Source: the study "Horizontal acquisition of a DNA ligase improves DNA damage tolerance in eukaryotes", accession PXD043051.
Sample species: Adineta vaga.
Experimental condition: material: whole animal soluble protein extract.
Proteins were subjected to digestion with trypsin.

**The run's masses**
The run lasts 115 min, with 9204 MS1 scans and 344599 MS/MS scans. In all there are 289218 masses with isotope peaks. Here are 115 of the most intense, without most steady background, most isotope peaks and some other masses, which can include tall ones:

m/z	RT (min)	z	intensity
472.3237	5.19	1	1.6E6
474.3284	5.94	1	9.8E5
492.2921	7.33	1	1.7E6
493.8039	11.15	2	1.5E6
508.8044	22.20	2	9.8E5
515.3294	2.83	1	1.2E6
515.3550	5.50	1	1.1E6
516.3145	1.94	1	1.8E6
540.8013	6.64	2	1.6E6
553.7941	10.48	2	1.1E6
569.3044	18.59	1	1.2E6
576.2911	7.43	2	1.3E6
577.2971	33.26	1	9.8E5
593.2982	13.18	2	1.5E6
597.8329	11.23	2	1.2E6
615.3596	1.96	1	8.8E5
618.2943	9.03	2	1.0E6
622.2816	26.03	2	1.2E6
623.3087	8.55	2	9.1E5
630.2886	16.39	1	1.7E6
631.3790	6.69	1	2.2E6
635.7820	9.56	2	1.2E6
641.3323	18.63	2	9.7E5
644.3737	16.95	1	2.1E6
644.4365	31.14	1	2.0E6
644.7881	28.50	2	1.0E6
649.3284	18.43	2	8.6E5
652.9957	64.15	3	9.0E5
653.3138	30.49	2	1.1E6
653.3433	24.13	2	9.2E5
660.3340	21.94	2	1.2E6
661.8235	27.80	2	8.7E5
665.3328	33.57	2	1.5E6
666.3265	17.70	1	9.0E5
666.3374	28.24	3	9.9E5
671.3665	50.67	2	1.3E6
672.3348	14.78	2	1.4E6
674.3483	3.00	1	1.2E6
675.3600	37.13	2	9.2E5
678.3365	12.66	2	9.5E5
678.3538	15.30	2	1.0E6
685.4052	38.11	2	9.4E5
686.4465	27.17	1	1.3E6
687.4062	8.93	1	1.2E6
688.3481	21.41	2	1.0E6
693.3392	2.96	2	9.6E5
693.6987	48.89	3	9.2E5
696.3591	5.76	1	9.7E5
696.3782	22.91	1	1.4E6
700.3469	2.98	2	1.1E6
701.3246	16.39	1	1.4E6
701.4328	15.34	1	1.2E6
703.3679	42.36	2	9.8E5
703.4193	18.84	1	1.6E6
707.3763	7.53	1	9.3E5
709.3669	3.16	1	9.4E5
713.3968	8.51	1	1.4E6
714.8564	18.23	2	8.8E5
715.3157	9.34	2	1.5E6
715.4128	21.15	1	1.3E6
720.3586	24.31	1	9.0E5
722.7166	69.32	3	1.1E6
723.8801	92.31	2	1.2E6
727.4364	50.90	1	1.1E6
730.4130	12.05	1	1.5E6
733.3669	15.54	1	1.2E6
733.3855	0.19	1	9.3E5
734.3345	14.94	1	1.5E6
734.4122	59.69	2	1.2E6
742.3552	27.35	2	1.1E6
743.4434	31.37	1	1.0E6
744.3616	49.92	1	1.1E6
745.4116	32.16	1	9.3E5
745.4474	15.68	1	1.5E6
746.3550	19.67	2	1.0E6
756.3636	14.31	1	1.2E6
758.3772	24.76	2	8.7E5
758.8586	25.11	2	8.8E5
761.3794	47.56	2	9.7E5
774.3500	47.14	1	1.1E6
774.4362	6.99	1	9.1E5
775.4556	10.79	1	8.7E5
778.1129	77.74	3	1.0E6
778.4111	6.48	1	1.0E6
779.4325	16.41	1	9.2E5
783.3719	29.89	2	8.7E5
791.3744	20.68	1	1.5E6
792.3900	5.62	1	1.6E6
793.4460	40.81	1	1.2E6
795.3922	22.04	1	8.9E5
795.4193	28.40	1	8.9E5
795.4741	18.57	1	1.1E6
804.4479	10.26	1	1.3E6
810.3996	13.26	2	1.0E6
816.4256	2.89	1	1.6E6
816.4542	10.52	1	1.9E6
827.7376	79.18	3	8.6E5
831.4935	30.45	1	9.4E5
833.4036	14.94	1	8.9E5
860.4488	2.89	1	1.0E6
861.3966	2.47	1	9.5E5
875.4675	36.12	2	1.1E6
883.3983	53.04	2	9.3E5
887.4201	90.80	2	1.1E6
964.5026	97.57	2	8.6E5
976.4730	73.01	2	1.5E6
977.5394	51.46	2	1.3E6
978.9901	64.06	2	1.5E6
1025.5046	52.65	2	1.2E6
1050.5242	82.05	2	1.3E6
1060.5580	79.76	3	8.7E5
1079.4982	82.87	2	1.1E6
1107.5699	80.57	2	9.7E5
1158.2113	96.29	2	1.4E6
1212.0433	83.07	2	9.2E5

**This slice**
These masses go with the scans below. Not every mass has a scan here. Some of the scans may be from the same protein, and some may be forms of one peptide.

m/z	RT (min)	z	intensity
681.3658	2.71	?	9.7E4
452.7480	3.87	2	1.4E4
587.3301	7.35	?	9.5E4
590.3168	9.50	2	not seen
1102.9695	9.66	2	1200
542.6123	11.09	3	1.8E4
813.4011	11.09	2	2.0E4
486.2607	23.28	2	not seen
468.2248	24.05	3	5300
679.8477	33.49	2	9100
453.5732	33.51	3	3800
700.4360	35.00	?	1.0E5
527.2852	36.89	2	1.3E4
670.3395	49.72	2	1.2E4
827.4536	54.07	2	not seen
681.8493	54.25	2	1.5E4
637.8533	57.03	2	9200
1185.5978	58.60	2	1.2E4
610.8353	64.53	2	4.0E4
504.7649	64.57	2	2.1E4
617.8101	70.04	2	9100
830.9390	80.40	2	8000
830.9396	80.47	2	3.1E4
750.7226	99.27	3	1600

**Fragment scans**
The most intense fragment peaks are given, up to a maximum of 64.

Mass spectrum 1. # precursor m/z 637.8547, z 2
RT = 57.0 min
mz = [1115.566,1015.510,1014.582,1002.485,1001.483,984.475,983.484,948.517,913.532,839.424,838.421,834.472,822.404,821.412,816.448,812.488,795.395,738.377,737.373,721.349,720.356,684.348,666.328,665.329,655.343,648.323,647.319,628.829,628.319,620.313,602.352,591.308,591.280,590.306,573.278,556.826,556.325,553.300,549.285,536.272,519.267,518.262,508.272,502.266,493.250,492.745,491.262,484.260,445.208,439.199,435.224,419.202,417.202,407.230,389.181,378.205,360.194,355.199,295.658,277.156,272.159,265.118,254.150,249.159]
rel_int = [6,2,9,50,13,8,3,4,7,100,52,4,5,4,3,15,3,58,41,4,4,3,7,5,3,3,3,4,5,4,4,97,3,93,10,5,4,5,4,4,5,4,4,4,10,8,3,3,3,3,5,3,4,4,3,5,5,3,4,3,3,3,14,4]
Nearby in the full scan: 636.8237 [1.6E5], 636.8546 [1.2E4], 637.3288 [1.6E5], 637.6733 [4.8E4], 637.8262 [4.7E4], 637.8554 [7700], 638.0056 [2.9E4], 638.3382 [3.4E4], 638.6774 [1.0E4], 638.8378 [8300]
Candidate peptides:
#1 YPTTPINIDIK - fairly confident
Source protein: enoyl-CoA hydratase (EDS130_LOCUS1929, A0A813P0Z9, Adineta ricciae)
Marked peaks:
- 445.208: b4-H2O
- 556.325: y10^2
- 556.826: y10^2+i
- 602.352: y5
- 655.343: b6-H2O
- 812.488: y7
- 913.532: y8
- 1014.582: y9
- 1015.510: b9
Looks chimeric with: GTLYTFPGNFR (2+), giving b3 272.159, b4 435.224, y4 493.250, b5 536.272, y5 590.306, y6 737.373, y7 838.421, y8 1001.483

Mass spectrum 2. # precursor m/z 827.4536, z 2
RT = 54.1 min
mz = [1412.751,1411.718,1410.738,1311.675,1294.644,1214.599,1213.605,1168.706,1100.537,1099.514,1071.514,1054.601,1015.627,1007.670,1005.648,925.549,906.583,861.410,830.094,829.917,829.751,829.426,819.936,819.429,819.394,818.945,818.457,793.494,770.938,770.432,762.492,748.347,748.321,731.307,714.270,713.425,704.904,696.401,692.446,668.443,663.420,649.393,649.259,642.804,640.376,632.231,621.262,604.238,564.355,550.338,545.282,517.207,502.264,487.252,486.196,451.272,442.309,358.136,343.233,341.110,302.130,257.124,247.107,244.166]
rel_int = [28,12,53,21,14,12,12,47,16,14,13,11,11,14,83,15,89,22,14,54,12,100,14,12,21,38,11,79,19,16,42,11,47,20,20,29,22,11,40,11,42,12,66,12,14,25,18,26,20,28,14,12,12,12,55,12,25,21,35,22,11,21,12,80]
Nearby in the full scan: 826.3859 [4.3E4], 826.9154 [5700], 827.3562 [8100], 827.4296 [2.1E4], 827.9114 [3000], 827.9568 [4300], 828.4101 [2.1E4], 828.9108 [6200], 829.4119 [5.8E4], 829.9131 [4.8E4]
Candidate peptides:
#1 DNQQYVITHIVVPK - confident
Source protein: MPN domain-containing protein (XAT740_LOCUS6728, A0A813XNA0, Adineta ricciae)
Marked peaks:
- 244.166: y2
- 257.124: int QQ
- 341.110: b3-NH3
- 343.233: y3
- 358.136: b3
- 442.309: y4
- 486.196: b4
- 621.262: a5
- 632.231: b5-NH3
- 640.376: y11-NH3^2
- 649.259: b5
- 692.446: y6
- 731.307: b6-NH3
- 748.321: b6
- 793.494: y7
- 818.945: p-NH3^2
- 861.410: b7
- 906.583: y8
- 1005.648: y9
- 1099.514: b9
- 1168.706: y10
- 1294.644: b11-NH3
- 1311.675: b11
- 1410.738: b12

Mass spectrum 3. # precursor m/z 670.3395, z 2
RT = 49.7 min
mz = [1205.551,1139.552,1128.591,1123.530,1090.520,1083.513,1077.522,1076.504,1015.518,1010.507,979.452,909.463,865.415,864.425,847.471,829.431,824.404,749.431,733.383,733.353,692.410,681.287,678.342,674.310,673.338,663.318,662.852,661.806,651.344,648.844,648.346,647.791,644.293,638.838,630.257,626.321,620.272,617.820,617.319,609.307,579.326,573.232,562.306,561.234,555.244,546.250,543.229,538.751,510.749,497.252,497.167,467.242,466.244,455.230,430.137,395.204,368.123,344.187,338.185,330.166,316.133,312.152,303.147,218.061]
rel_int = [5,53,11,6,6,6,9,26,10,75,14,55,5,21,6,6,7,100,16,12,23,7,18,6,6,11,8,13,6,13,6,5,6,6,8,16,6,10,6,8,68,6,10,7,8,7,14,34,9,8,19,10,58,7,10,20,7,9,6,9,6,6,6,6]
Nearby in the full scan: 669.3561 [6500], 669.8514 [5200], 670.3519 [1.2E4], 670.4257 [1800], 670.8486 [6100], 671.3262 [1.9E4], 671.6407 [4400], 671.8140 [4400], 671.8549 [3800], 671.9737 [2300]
Candidate peptides:
#1 SIETC[+57.0215]GILAGYR - confident
Source protein: MPN domain-containing protein (XAT740_LOCUS6728, A0A813XNA0, Adineta ricciae)
Marked peaks:
- 218.061: int C[+57.0215]G
- 312.152: b3-H2O
- 330.166: b3
- 338.185: y2
- 395.204: y3
- 455.230: y8^2
- 466.244: y4
- 573.232: b5-H2O
- 579.326: y5
- 617.820: y11-H2O^2
- 630.257: b6-H2O
- 692.410: y6
- 749.431: y7
- 909.463: y8
- 1010.507: y9
- 1139.552: y10

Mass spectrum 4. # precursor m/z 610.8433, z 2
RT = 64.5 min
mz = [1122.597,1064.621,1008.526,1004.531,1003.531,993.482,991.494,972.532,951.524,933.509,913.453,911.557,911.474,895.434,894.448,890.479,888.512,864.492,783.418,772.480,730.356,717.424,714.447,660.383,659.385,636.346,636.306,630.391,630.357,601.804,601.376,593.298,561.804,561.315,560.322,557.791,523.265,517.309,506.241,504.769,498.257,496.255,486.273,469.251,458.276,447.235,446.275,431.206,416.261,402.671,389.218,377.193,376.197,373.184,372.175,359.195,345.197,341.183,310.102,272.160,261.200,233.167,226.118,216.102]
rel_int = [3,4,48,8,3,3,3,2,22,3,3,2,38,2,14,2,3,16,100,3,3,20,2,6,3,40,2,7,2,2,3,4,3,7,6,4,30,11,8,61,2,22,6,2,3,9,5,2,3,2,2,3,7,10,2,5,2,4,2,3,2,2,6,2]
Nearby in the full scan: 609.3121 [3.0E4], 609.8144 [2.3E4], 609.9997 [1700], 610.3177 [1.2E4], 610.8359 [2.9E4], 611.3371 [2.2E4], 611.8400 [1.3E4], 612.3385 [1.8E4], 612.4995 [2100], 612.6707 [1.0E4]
Candidate peptides:
#1 VLPQFIFNSR - confident
Source protein: Eukaryotic translation initiation factor 5B (XAT740_LOCUS28897, A0A815DV22, Adineta ricciae)
Marked peaks:
- 226.118: int PQ
- 376.197: y3
- 389.218: int QFI
- 447.235: y7-H2O^2
- 486.273: int LPQF
- 496.255: y8-NH3^2
- 504.769: y8^2
- 506.241: y4-NH3
- 523.265: y4
- 561.315: y9^2
- 636.346: y5
- 783.418: y6
- 894.448: y7-NH3
- 911.474: y7
- 991.494: y8-NH3
- 1008.526: y8

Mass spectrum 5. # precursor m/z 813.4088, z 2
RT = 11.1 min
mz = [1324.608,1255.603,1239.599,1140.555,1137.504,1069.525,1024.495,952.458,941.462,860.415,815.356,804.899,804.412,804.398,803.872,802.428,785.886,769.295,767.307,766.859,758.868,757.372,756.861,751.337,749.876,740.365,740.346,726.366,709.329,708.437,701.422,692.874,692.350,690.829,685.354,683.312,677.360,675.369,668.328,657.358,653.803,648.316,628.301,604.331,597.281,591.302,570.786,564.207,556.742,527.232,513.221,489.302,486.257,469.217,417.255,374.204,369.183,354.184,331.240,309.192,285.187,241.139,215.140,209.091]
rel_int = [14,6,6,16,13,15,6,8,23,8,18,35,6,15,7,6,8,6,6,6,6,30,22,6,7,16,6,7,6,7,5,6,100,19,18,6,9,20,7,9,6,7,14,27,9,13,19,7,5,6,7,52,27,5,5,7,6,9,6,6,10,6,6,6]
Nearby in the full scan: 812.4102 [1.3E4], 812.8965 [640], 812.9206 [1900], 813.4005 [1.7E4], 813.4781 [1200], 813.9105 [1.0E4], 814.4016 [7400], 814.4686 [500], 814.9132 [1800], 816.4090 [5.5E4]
Candidate peptides: unassigned

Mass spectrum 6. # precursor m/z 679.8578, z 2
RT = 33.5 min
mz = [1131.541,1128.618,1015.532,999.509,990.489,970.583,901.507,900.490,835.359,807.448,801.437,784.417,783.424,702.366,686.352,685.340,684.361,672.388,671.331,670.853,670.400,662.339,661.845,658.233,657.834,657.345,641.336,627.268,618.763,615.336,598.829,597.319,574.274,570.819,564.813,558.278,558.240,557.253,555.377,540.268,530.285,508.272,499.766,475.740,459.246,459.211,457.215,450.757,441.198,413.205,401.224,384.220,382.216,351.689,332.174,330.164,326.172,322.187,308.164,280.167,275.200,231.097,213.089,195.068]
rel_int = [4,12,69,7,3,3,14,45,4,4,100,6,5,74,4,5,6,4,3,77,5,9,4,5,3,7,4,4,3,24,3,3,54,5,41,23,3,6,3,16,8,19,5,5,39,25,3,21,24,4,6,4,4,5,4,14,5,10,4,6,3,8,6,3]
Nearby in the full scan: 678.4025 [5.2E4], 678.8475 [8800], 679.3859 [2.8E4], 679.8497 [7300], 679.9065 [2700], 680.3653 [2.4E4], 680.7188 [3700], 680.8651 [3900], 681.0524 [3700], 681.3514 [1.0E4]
Candidate peptides:
#1 ETIDVVKDHFR - confident
Source protein: Eukaryotic translation initiation factor 5B (XAT740_LOCUS28897, A0A815DV22, Adineta ricciae)
Marked peaks:
- 213.089: b2-H2O
- 231.097: b2
- 322.187: y2
- 326.172: b3-H2O
- 330.164: int TID
- 351.689: y5^2
- 384.220: b7-H2O^2
- 401.224: y6^2
- 441.198: b4-H2O
- 450.757: y7^2
- 459.211: b4
- 459.246: y3
- 508.272: y8^2
- 530.285: a5
- 540.268: b5-H2O
- 557.253: y4-NH3
- 558.278: b5
- 564.813: y9^2
- 574.274: y4
- 615.336: y10^2
- 657.345: b6
- 670.853: p-H2O^2
- 684.361: y5-H2O
- 685.340: y5-NH3
- 702.366: y5
- 783.424: y6-H2O
- 784.417: y6-NH3
- 801.437: y6
- 1015.532: y8
- 1128.618: y9

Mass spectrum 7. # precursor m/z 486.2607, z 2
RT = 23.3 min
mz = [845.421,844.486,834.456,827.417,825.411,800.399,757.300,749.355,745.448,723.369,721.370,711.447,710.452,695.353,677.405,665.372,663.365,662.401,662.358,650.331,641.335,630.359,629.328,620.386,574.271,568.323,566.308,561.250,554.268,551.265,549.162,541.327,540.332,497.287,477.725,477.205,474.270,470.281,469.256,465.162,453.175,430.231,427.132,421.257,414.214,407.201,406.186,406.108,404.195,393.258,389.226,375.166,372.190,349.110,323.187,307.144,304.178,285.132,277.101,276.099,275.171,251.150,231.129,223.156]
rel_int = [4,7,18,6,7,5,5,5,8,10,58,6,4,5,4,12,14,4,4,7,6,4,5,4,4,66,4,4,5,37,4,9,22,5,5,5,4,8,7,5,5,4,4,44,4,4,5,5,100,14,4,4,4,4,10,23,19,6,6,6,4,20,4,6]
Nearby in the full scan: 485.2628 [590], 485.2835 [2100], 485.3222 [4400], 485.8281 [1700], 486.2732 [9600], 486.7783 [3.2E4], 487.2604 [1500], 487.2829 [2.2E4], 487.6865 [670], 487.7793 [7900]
Candidate peptides:
#1 HLAVFPC[+57.0215]K - confident
Source protein: Eukaryotic translation initiation factor 5B (XAT740_LOCUS28897, A0A815DV22, Adineta ricciae)
Marked peaks:
- 223.156: a2
- 251.150: b2
- 304.178: b3-H2O
- 307.144: y2
- 404.195: y3
- 421.257: b4
- 540.332: a5
- 551.265: y4
- 568.323: b5
- 650.331: y5
- 665.372: b6
- 721.370: y6
- 825.411: b7
- 834.456: y7

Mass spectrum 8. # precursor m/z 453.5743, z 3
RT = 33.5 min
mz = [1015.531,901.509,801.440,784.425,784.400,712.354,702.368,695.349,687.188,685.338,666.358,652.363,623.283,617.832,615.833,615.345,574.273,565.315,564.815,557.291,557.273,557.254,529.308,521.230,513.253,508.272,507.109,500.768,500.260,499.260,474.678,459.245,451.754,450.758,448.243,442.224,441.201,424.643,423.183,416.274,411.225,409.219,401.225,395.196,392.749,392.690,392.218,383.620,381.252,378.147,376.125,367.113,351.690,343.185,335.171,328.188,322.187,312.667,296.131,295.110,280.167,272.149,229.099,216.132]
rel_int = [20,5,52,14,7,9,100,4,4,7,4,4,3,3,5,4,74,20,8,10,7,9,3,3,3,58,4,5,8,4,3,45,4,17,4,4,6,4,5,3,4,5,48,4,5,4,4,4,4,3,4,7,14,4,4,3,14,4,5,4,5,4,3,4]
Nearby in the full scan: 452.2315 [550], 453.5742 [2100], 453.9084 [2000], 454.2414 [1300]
Same neutral mass as scan 6, at another charge and at about the same time. Shared peaks include that scan's y5^2, y6, y6^2, y7^2, y8, y8^2, y9^2 and y10^2.
Candidate peptides:
#1 ETIDVVKDHFR - confident
Source protein: Eukaryotic translation initiation factor 5B (XAT740_LOCUS28897, A0A815DV22, Adineta ricciae)
Marked peaks:
- 322.187: y2
- 328.188: int IDV
- 351.690: y5^2
- 392.218: y6-H2O^2
- 401.225: y6^2
- 441.201: b4-H2O
- 442.224: y3-NH3
- 450.758: y7^2
- 459.245: y3
- 499.260: y8-H2O^2
- 508.272: y8^2
- 557.254: y4-NH3
- 564.815: y9^2
- 574.273: y4
- 615.345: y10^2
- 685.338: y5-NH3
- 702.368: y5
- 784.400: y6-NH3
- 801.440: y6
- 1015.531: y8

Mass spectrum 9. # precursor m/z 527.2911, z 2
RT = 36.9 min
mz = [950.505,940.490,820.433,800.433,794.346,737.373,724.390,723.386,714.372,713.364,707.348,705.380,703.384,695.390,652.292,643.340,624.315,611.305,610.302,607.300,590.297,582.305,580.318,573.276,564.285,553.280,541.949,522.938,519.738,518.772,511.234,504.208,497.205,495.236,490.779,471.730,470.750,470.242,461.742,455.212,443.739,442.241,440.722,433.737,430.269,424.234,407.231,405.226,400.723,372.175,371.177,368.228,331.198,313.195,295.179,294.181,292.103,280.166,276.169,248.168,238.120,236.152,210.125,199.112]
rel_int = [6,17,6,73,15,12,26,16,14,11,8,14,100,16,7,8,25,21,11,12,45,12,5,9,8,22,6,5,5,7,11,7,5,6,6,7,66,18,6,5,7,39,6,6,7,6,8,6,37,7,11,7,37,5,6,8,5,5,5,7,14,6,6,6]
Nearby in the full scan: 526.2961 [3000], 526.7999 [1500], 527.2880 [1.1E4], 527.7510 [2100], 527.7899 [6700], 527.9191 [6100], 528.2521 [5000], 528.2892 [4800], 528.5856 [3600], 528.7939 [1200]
Candidate peptides:
#1 LGT[-18.0106]PIC[+57.0215]VPSK - fairly confident
Source protein: Eukaryotic translation initiation factor 5B (XAT740_LOCUS28897, A0A815DV22, Adineta ricciae)
Marked peaks:
- 238.120: int GT[-18.0106]P
- 276.169: int T[-18.0106]PI-H2O
- 294.181: int T[-18.0106]PI
- 331.198: y3
- 371.177: int PIC[+57.0215]
- 400.723: y7^2
- 430.269: y4
- 442.241: y8^2
- 461.742: y9-H2O^2
- 470.242: int PIC[+57.0215]V
- 470.750: y9^2
- 518.772: p-NH3^2
- 573.276: y5-NH3
- 590.297: y5
- 624.315: b6
- 695.390: a7
- 703.384: y6
- 705.380: b7-H2O
- 723.386: b7
- 800.433: y7
- 820.433: b8
- 940.490: y9

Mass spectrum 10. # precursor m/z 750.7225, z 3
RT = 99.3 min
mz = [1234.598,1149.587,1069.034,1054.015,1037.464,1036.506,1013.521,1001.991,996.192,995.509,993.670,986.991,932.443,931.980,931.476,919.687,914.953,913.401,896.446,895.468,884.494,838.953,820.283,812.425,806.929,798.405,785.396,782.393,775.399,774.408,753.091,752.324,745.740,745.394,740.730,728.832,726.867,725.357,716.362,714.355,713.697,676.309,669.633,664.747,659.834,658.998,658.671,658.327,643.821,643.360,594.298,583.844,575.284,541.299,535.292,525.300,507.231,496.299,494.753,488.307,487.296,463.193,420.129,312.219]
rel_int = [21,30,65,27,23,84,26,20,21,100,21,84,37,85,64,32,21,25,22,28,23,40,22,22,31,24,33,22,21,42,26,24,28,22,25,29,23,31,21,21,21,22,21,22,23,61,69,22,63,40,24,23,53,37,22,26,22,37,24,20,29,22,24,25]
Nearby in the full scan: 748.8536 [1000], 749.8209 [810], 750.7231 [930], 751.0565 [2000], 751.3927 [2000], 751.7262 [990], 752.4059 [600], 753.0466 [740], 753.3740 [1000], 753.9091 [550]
Candidate peptides:
#1 IFQADIIYHLFDMFIAHR - tentative
#2 IFQADIIYHLFDMFLAHR - tentative
Source protein: Eukaryotic translation initiation factor 5B (XAT740_LOCUS28897, A0A815DV22, Adineta ricciae)
Marked peaks (best match):
- 496.299: y4
- 575.284: b5
- 643.360: y5
- 643.821: y10^2
- 716.362: y11-H2O^2
- 725.357: y11^2
- 774.408: y6
- 931.476: y15^2
- 931.980: y15^2+i
- 986.991: y16-NH3^2
- 995.509: y16^2
- 1036.506: y8
- 1069.034: y17^2
- 1149.587: y9

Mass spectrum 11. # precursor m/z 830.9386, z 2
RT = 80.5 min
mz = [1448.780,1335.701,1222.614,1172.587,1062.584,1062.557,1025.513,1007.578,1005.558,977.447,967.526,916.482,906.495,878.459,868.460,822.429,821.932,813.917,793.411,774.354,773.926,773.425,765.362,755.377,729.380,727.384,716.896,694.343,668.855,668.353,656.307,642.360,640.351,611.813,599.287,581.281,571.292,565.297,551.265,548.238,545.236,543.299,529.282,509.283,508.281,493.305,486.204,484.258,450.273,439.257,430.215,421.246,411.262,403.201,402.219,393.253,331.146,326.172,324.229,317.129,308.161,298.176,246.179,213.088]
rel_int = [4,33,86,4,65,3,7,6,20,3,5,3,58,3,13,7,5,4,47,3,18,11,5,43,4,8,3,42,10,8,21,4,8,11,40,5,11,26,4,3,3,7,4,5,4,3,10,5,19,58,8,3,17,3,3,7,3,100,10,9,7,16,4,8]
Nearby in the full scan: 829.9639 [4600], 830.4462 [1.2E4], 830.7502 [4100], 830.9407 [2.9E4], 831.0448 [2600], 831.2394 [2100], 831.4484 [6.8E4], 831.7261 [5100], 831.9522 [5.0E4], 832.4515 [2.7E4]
Candidate peptides: unidentified

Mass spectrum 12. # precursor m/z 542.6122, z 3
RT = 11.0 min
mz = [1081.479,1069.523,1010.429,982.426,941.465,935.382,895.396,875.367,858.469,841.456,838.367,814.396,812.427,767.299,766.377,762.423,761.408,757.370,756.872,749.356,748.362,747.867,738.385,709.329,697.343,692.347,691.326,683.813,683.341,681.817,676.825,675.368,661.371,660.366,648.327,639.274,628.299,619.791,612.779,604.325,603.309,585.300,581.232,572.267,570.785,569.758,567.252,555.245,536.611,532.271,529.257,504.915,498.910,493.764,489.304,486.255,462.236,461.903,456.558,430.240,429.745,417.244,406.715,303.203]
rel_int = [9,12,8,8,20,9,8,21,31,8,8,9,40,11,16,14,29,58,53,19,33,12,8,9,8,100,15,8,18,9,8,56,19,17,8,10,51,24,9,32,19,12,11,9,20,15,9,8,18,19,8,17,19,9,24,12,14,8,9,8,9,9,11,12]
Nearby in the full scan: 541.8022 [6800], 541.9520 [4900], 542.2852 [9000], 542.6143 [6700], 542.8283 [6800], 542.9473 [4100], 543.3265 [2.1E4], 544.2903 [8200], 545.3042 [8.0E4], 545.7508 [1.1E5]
Candidate peptides: none found

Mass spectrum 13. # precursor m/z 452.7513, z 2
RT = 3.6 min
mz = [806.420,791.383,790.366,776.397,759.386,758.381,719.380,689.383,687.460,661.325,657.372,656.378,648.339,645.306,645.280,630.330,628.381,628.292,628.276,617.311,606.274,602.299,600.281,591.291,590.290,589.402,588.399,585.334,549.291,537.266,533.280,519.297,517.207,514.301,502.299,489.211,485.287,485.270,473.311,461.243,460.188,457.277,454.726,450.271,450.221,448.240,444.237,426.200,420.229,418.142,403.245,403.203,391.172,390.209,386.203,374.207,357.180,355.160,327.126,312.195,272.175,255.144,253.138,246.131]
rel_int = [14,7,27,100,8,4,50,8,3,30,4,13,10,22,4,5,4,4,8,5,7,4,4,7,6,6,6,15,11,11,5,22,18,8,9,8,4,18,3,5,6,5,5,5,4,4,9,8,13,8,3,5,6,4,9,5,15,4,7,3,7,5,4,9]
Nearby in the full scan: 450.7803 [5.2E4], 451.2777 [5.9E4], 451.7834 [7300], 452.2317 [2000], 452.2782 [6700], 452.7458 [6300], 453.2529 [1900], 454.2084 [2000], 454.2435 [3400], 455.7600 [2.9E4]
Candidate peptides:
#1 KGAEVC[+57.0215]IK - confident
Source protein: Eukaryotic translation initiation factor 5B (XAT740_LOCUS28897, A0A815DV22, Adineta ricciae)
Marked peaks:
- 386.203: b4
- 403.203: y3-NH3
- 420.229: y3
- 444.237: p-NH3^2
- 457.277: a5
- 460.188: int AEVC[+57.0215]
- 485.270: b5
- 519.297: y4
- 617.311: a6
- 628.276: b6-NH3
- 630.330: y5-H2O
- 645.306: b6
- 648.339: y5
- 719.380: y6
- 758.381: b7
- 776.397: y7

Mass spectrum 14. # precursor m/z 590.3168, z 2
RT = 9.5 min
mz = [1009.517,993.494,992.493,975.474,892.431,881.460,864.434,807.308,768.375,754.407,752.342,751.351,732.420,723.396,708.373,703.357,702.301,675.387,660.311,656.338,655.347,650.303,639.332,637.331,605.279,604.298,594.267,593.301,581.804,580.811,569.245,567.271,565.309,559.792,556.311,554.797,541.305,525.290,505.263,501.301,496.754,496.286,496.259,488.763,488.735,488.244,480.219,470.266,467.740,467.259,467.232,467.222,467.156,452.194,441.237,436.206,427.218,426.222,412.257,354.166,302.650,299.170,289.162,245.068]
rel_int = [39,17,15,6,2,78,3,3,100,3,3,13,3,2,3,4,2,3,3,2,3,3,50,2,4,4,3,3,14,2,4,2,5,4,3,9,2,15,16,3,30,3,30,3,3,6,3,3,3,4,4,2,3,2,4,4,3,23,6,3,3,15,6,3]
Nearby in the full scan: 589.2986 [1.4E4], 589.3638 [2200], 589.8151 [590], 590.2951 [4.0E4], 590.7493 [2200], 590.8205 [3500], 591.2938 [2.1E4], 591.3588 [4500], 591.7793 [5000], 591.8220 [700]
Candidate peptides:
#1 AVQIENVHNR - confident
Source protein: Methyltransferase FkbM domain-containing protein (EDS130_LOCUS28779, A0A815B6Q8, Adineta ricciae)
Marked peaks:
- 289.162: y2
- 299.170: b3
- 412.257: b4
- 426.222: y3
- 441.237: y7^2
- 480.219: int ENVH
- 496.259: y8-H2O^2
- 496.754: y8-NH3^2
- 505.263: y8^2
- 525.290: y4
- 541.305: b5
- 554.797: y9^2
- 581.804: p-NH3^2
- 637.331: b6-H2O
- 639.332: y5
- 655.347: b6
- 751.351: y6-NH3
- 754.407: b7
- 768.375: y6
- 864.434: y7-NH3
- 881.460: y7
- 992.493: y8-NH3
- 993.494: y8-NH3+i
- 1009.517: y8

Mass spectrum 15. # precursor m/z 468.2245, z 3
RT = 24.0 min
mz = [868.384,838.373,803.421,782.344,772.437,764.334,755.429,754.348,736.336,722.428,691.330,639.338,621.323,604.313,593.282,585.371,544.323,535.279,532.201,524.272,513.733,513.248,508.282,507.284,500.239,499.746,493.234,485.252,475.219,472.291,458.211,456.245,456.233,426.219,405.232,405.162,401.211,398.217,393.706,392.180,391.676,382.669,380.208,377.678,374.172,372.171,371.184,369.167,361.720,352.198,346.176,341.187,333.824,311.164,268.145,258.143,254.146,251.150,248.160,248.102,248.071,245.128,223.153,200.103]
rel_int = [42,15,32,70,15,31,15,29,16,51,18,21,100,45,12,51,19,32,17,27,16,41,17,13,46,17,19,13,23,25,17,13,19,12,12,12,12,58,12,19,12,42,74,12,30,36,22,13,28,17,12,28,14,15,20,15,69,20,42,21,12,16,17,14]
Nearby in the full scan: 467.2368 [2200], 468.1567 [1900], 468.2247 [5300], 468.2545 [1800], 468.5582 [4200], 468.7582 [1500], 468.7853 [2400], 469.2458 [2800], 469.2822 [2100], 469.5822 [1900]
Candidate peptides:
#1 HLFHSC[+57.0215]PFETK - confident
Source protein: Uncharacterized protein (JYZ213_LOCUS44659, A0A815UP87, Adineta steineri)
Marked peaks:
- 223.153: a2
- 248.160: y2
- 251.150: b2
- 268.145: b4^2
- 311.164: y5^2
- 374.172: int PFE
- 380.208: b3-H2O
- 382.669: b6-H2O^2
- 391.676: b6^2
- 398.217: b3
- 405.162: int C[+57.0215]PF
- 475.219: int PFET
- 485.252: int LFHS
- 507.284: a4
- 513.733: b8^2
- 524.272: y4
- 535.279: b4
- 621.323: y5
- 754.348: a6
- 764.334: b6-H2O
- 782.344: b6
- 868.384: y7

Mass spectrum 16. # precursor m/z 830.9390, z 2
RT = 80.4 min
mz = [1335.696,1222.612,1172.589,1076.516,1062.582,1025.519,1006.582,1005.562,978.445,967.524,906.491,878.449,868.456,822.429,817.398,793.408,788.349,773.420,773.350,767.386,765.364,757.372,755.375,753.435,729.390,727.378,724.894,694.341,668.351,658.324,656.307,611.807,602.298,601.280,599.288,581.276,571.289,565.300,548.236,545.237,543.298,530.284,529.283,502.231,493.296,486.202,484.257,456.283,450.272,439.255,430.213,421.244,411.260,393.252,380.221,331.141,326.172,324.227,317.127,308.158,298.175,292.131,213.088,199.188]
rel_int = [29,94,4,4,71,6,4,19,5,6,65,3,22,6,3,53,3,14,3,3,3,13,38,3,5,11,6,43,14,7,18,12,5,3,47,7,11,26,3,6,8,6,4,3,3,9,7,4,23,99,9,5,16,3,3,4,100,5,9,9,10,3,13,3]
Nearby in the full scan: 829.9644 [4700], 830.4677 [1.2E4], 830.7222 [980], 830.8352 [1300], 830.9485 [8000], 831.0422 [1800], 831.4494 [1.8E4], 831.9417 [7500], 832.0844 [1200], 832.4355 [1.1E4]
Candidate peptides: not identified

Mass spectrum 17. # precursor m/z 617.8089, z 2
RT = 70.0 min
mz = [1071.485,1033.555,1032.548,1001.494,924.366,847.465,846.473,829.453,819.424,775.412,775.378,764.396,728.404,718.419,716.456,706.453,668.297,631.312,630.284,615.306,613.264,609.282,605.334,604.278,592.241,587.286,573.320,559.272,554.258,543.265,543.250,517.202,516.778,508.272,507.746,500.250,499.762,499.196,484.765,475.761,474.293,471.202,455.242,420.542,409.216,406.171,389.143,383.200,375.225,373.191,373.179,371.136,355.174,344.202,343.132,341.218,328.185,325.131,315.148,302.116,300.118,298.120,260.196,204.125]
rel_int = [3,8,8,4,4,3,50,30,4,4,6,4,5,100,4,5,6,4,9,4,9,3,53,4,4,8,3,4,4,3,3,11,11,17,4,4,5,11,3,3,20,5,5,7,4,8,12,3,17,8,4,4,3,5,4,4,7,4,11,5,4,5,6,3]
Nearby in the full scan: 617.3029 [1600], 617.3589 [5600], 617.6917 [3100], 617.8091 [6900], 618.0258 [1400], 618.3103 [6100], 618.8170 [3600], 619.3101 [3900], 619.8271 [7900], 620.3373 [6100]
Candidate peptides:
#1 SDWQLMVDLK - confident
Source protein: Eukaryotic translation initiation factor 5B (XAT740_LOCUS28897, A0A815DV22, Adineta ricciae)
Marked peaks:
- 260.196: y2
- 328.185: int VDL
- 371.136: b3-H2O
- 373.191: int QLM
- 375.225: y3
- 389.143: b3
- 474.293: y4
- 499.196: b4-H2O
- 508.272: y8-NH3^2
- 516.778: y8^2
- 517.202: b4
- 543.250: int DWQL
- 559.272: int WQLM
- 605.334: y5
- 613.264: b5-NH3
- 630.284: b5
- 718.419: y6
- 829.453: y7-NH3
- 846.473: y7
- 1032.548: y8
- 1033.555: y8+i
- 1071.485: b9-NH3

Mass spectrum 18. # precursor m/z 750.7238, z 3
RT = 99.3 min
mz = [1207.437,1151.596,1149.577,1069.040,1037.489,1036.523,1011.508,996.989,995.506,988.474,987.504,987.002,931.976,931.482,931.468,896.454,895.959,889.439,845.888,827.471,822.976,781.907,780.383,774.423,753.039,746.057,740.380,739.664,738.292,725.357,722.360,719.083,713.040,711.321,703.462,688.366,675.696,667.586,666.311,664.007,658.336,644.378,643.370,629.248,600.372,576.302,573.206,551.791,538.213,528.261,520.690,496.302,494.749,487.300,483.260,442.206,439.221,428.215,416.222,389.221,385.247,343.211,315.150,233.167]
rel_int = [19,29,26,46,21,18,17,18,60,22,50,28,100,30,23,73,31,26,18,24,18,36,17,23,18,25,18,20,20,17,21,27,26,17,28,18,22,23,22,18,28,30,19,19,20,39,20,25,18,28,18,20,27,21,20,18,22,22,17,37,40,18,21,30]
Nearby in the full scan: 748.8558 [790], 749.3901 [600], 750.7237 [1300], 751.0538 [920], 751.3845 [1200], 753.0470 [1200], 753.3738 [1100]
Candidate peptides:
#1 IFQADIIYHLFDMFIAHR - tentative
#2 IFQADIIYHLFDMFLAHR - tentative
Source protein: Eukaryotic translation initiation factor 5B (XAT740_LOCUS28897, A0A815DV22, Adineta ricciae)
Marked peaks (best match):
- 233.167: a2
- 389.221: b3
- 428.215: int QADI
- 496.302: y4
- 643.370: y5
- 664.007: y16^3
- 688.366: b6
- 725.357: y11^2
- 774.423: y6
- 781.907: y12^2
- 889.439: y7
- 895.959: y14^2
- 931.468: y15^2
- 987.002: y16-NH3^2
- 987.504: y16-NH3^2+i
- 995.506: y16^2
- 1036.523: y8
- 1069.040: y17^2
- 1149.577: y9

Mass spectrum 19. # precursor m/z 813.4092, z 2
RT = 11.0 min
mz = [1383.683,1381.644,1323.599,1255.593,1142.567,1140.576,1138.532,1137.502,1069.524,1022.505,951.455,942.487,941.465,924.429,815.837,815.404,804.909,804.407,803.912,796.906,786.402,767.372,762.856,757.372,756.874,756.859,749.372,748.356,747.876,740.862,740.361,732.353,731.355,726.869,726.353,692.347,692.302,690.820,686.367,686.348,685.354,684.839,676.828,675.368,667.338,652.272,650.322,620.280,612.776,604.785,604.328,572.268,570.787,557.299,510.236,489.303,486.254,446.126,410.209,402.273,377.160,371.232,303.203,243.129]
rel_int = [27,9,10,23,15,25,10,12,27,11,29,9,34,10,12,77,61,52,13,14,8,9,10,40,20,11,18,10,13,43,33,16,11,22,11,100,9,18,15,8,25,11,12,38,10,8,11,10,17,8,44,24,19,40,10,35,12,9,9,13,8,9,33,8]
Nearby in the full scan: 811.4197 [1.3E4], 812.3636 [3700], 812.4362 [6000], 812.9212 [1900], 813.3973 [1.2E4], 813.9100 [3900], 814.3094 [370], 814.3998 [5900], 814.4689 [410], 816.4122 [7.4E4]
Candidate peptides: no reliable match

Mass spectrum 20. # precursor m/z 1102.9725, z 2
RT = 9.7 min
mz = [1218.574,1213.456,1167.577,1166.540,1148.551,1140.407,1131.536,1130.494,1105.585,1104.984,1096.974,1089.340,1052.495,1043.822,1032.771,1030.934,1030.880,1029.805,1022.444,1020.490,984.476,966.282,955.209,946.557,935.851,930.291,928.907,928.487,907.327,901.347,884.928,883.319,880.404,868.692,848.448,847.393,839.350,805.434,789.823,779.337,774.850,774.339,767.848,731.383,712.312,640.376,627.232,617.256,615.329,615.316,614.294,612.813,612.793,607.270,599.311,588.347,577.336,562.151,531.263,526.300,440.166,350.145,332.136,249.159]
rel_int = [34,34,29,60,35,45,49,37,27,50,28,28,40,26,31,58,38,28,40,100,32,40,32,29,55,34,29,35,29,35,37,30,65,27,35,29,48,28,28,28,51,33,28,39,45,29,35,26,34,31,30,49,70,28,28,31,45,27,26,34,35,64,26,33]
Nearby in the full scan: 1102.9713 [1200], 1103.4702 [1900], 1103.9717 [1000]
Candidate peptides: not identified

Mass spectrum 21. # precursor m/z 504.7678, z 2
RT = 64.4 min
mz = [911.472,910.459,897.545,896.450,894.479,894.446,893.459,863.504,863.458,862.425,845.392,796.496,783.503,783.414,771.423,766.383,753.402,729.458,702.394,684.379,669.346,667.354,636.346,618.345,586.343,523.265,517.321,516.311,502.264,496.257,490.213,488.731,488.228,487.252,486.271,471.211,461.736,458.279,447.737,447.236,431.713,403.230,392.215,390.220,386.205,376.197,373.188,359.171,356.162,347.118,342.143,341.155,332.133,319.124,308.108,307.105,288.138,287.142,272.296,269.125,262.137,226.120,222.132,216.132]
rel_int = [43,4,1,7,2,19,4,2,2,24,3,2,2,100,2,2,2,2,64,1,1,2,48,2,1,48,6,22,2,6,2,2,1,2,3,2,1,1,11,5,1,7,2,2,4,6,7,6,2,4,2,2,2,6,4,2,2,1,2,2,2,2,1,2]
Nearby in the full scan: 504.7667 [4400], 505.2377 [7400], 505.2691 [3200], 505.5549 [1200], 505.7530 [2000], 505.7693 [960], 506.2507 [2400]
Against scan 4, the neutral mass is about 212.15 Da lighter. Shared peaks include scan 4's y3, y4, y5, y6 and y7.
Candidate peptides:
#1 PQFIFNSR - confident
Source protein: Eukaryotic translation initiation factor 5B (XAT740_LOCUS28897, A0A815DV22, Adineta ricciae)
Marked peaks:
- 226.120: b2
- 262.137: y4^2
- 356.162: b3-NH3
- 359.171: y3-NH3
- 373.188: b3
- 376.197: y3
- 392.215: y6^2
- 447.236: y7-H2O^2
- 458.279: a4
- 486.271: b4
- 496.257: p-NH3^2
- 523.265: y4
- 618.345: y5-H2O
- 636.346: y5
- 766.383: y6-NH3
- 783.414: y6
- 893.459: y7-H2O
- 894.446: y7-NH3
- 911.472: y7

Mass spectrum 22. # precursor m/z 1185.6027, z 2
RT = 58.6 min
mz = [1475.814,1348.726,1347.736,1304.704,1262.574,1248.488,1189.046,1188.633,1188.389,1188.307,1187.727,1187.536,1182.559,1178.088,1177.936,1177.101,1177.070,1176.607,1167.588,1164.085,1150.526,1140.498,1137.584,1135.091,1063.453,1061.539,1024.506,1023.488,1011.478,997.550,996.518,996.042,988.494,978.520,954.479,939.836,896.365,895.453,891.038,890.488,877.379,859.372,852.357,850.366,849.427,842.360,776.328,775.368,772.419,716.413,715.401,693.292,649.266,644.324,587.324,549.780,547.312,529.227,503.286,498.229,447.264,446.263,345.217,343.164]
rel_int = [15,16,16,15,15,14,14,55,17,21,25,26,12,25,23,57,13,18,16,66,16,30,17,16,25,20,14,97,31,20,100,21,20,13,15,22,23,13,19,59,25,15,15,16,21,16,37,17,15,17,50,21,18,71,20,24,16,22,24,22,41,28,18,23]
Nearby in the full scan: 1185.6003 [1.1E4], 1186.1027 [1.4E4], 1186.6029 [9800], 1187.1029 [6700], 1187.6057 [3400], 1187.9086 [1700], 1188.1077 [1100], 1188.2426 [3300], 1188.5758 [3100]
Candidate peptides: unknown

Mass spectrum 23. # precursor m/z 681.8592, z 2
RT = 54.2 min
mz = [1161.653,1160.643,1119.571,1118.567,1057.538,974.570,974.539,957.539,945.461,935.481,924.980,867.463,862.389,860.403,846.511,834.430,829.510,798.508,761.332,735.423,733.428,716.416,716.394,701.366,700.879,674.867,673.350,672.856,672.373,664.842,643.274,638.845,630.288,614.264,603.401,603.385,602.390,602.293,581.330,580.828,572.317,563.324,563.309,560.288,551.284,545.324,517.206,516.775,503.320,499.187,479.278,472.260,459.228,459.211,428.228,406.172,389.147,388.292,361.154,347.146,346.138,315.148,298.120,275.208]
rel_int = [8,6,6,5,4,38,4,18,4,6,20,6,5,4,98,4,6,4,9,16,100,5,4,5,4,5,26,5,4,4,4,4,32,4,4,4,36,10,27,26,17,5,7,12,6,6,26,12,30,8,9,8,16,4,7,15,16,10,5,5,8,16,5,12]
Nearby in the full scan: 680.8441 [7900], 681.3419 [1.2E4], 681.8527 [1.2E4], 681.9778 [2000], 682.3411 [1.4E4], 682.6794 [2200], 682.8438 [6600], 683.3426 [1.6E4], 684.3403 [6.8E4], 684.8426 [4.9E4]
Relative to scan 17, this peptide measures about 128.10 Da heavier. Recurring here: that scan's b3, b4 and b5. Shifted by that mass: that scan's y2 to 388.292 (y3 here), y3 to 503.320 (y4 here), y4 to 602.390 (y5 here), y5 to 733.428 (y6 here), y6 to 846.511 (y7 here).
Candidate peptides:
#1 SDWQLMVDLKK - confident
Source protein: Eukaryotic translation initiation factor 5B (XAT740_LOCUS28897, A0A815DV22, Adineta ricciae)
Marked peaks:
- 275.208: y2
- 315.148: int WQ
- 361.154: a3
- 388.292: y3
- 389.147: b3
- 428.228: int WQL
- 459.228: int LMVD
- 472.260: int QLMV
- 479.278: y8-NH3^2
- 503.320: y4
- 517.206: b4
- 572.317: y9-NH3^2
- 580.828: y9^2
- 581.330: y9^2+i
- 602.293: a5
- 602.390: y5
- 630.288: b5
- 672.856: p-H2O^2
- 673.350: p-NH3^2
- 716.394: y6-NH3
- 733.428: y6
- 761.332: b6
- 846.511: y7
- 860.403: b7
- 957.539: y8-NH3
- 974.570: y8
- 1160.643: y9
- 1161.653: y9+i

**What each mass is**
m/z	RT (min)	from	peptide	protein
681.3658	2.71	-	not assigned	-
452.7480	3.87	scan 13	KGAEVC[+57.0215]IK	Eukaryotic translation initiation factor 5B (A0A815DV22)
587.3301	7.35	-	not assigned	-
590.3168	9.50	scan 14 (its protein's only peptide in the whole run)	AVQIENVHNR	Methyltransferase FkbM domain-containing protein (A0A815B6Q8) (rests on one peptide)
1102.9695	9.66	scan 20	not assigned	-
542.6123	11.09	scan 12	not assigned	-
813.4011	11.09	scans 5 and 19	not assigned	-
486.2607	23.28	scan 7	HLAVFPC[+57.0215]K	Eukaryotic translation initiation factor 5B (A0A815DV22)
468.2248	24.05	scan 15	HLFHSC[+57.0215]PFETK	Uncharacterized protein (A0A815UP87)
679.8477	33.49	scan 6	ETIDVVKDHFR	Eukaryotic translation initiation factor 5B (A0A815DV22)
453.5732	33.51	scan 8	ETIDVVKDHFR	Eukaryotic translation initiation factor 5B (A0A815DV22)
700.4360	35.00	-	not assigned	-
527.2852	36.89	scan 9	LGT[-18.0106]PIC[+57.0215]VPSK	Eukaryotic translation initiation factor 5B (A0A815DV22)
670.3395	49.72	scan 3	SIETC[+57.0215]GILAGYR	MPN domain-containing protein (A0A813XNA0)
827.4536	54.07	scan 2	DNQQYVITHIVVPK	MPN domain-containing protein (A0A813XNA0)
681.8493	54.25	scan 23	SDWQLMVDLKK	Eukaryotic translation initiation factor 5B (A0A815DV22)
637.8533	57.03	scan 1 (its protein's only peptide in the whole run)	YPTTPINIDIK	enoyl-CoA hydratase (A0A813P0Z9) (rests on one peptide)
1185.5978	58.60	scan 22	not assigned	-
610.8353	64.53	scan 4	VLPQFIFNSR	Eukaryotic translation initiation factor 5B (A0A815DV22)
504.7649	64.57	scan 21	PQFIFNSR	Eukaryotic translation initiation factor 5B (A0A815DV22)
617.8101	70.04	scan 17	SDWQLMVDLK	Eukaryotic translation initiation factor 5B (A0A815DV22)
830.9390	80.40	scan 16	not assigned	-
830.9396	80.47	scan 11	not assigned	-
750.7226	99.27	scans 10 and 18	IFQADIIYHLFDMFIAHR (I or L uncertain)	Eukaryotic translation initiation factor 5B (A0A815DV22)

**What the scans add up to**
- Scans 2 and 3: 2 peptides of MPN domain-containing protein (XAT740_LOCUS6728, A0A813XNA0, Adineta ricciae). These scans cover residues 240-251 and 253-266 of its 390 residues.
- Scans 4, 6, 7, 8, 9, 10, 13, 17, 18, 21 and 23: 9 peptides of Eukaryotic translation initiation factor 5B (XAT740_LOCUS28897, A0A815DV22, Adineta ricciae). These scans cover residues 941-958, 971-978, 981-990, 1006-1015, 1038-1045, 1074-1084 and 1090-1100 of its 1105 residues.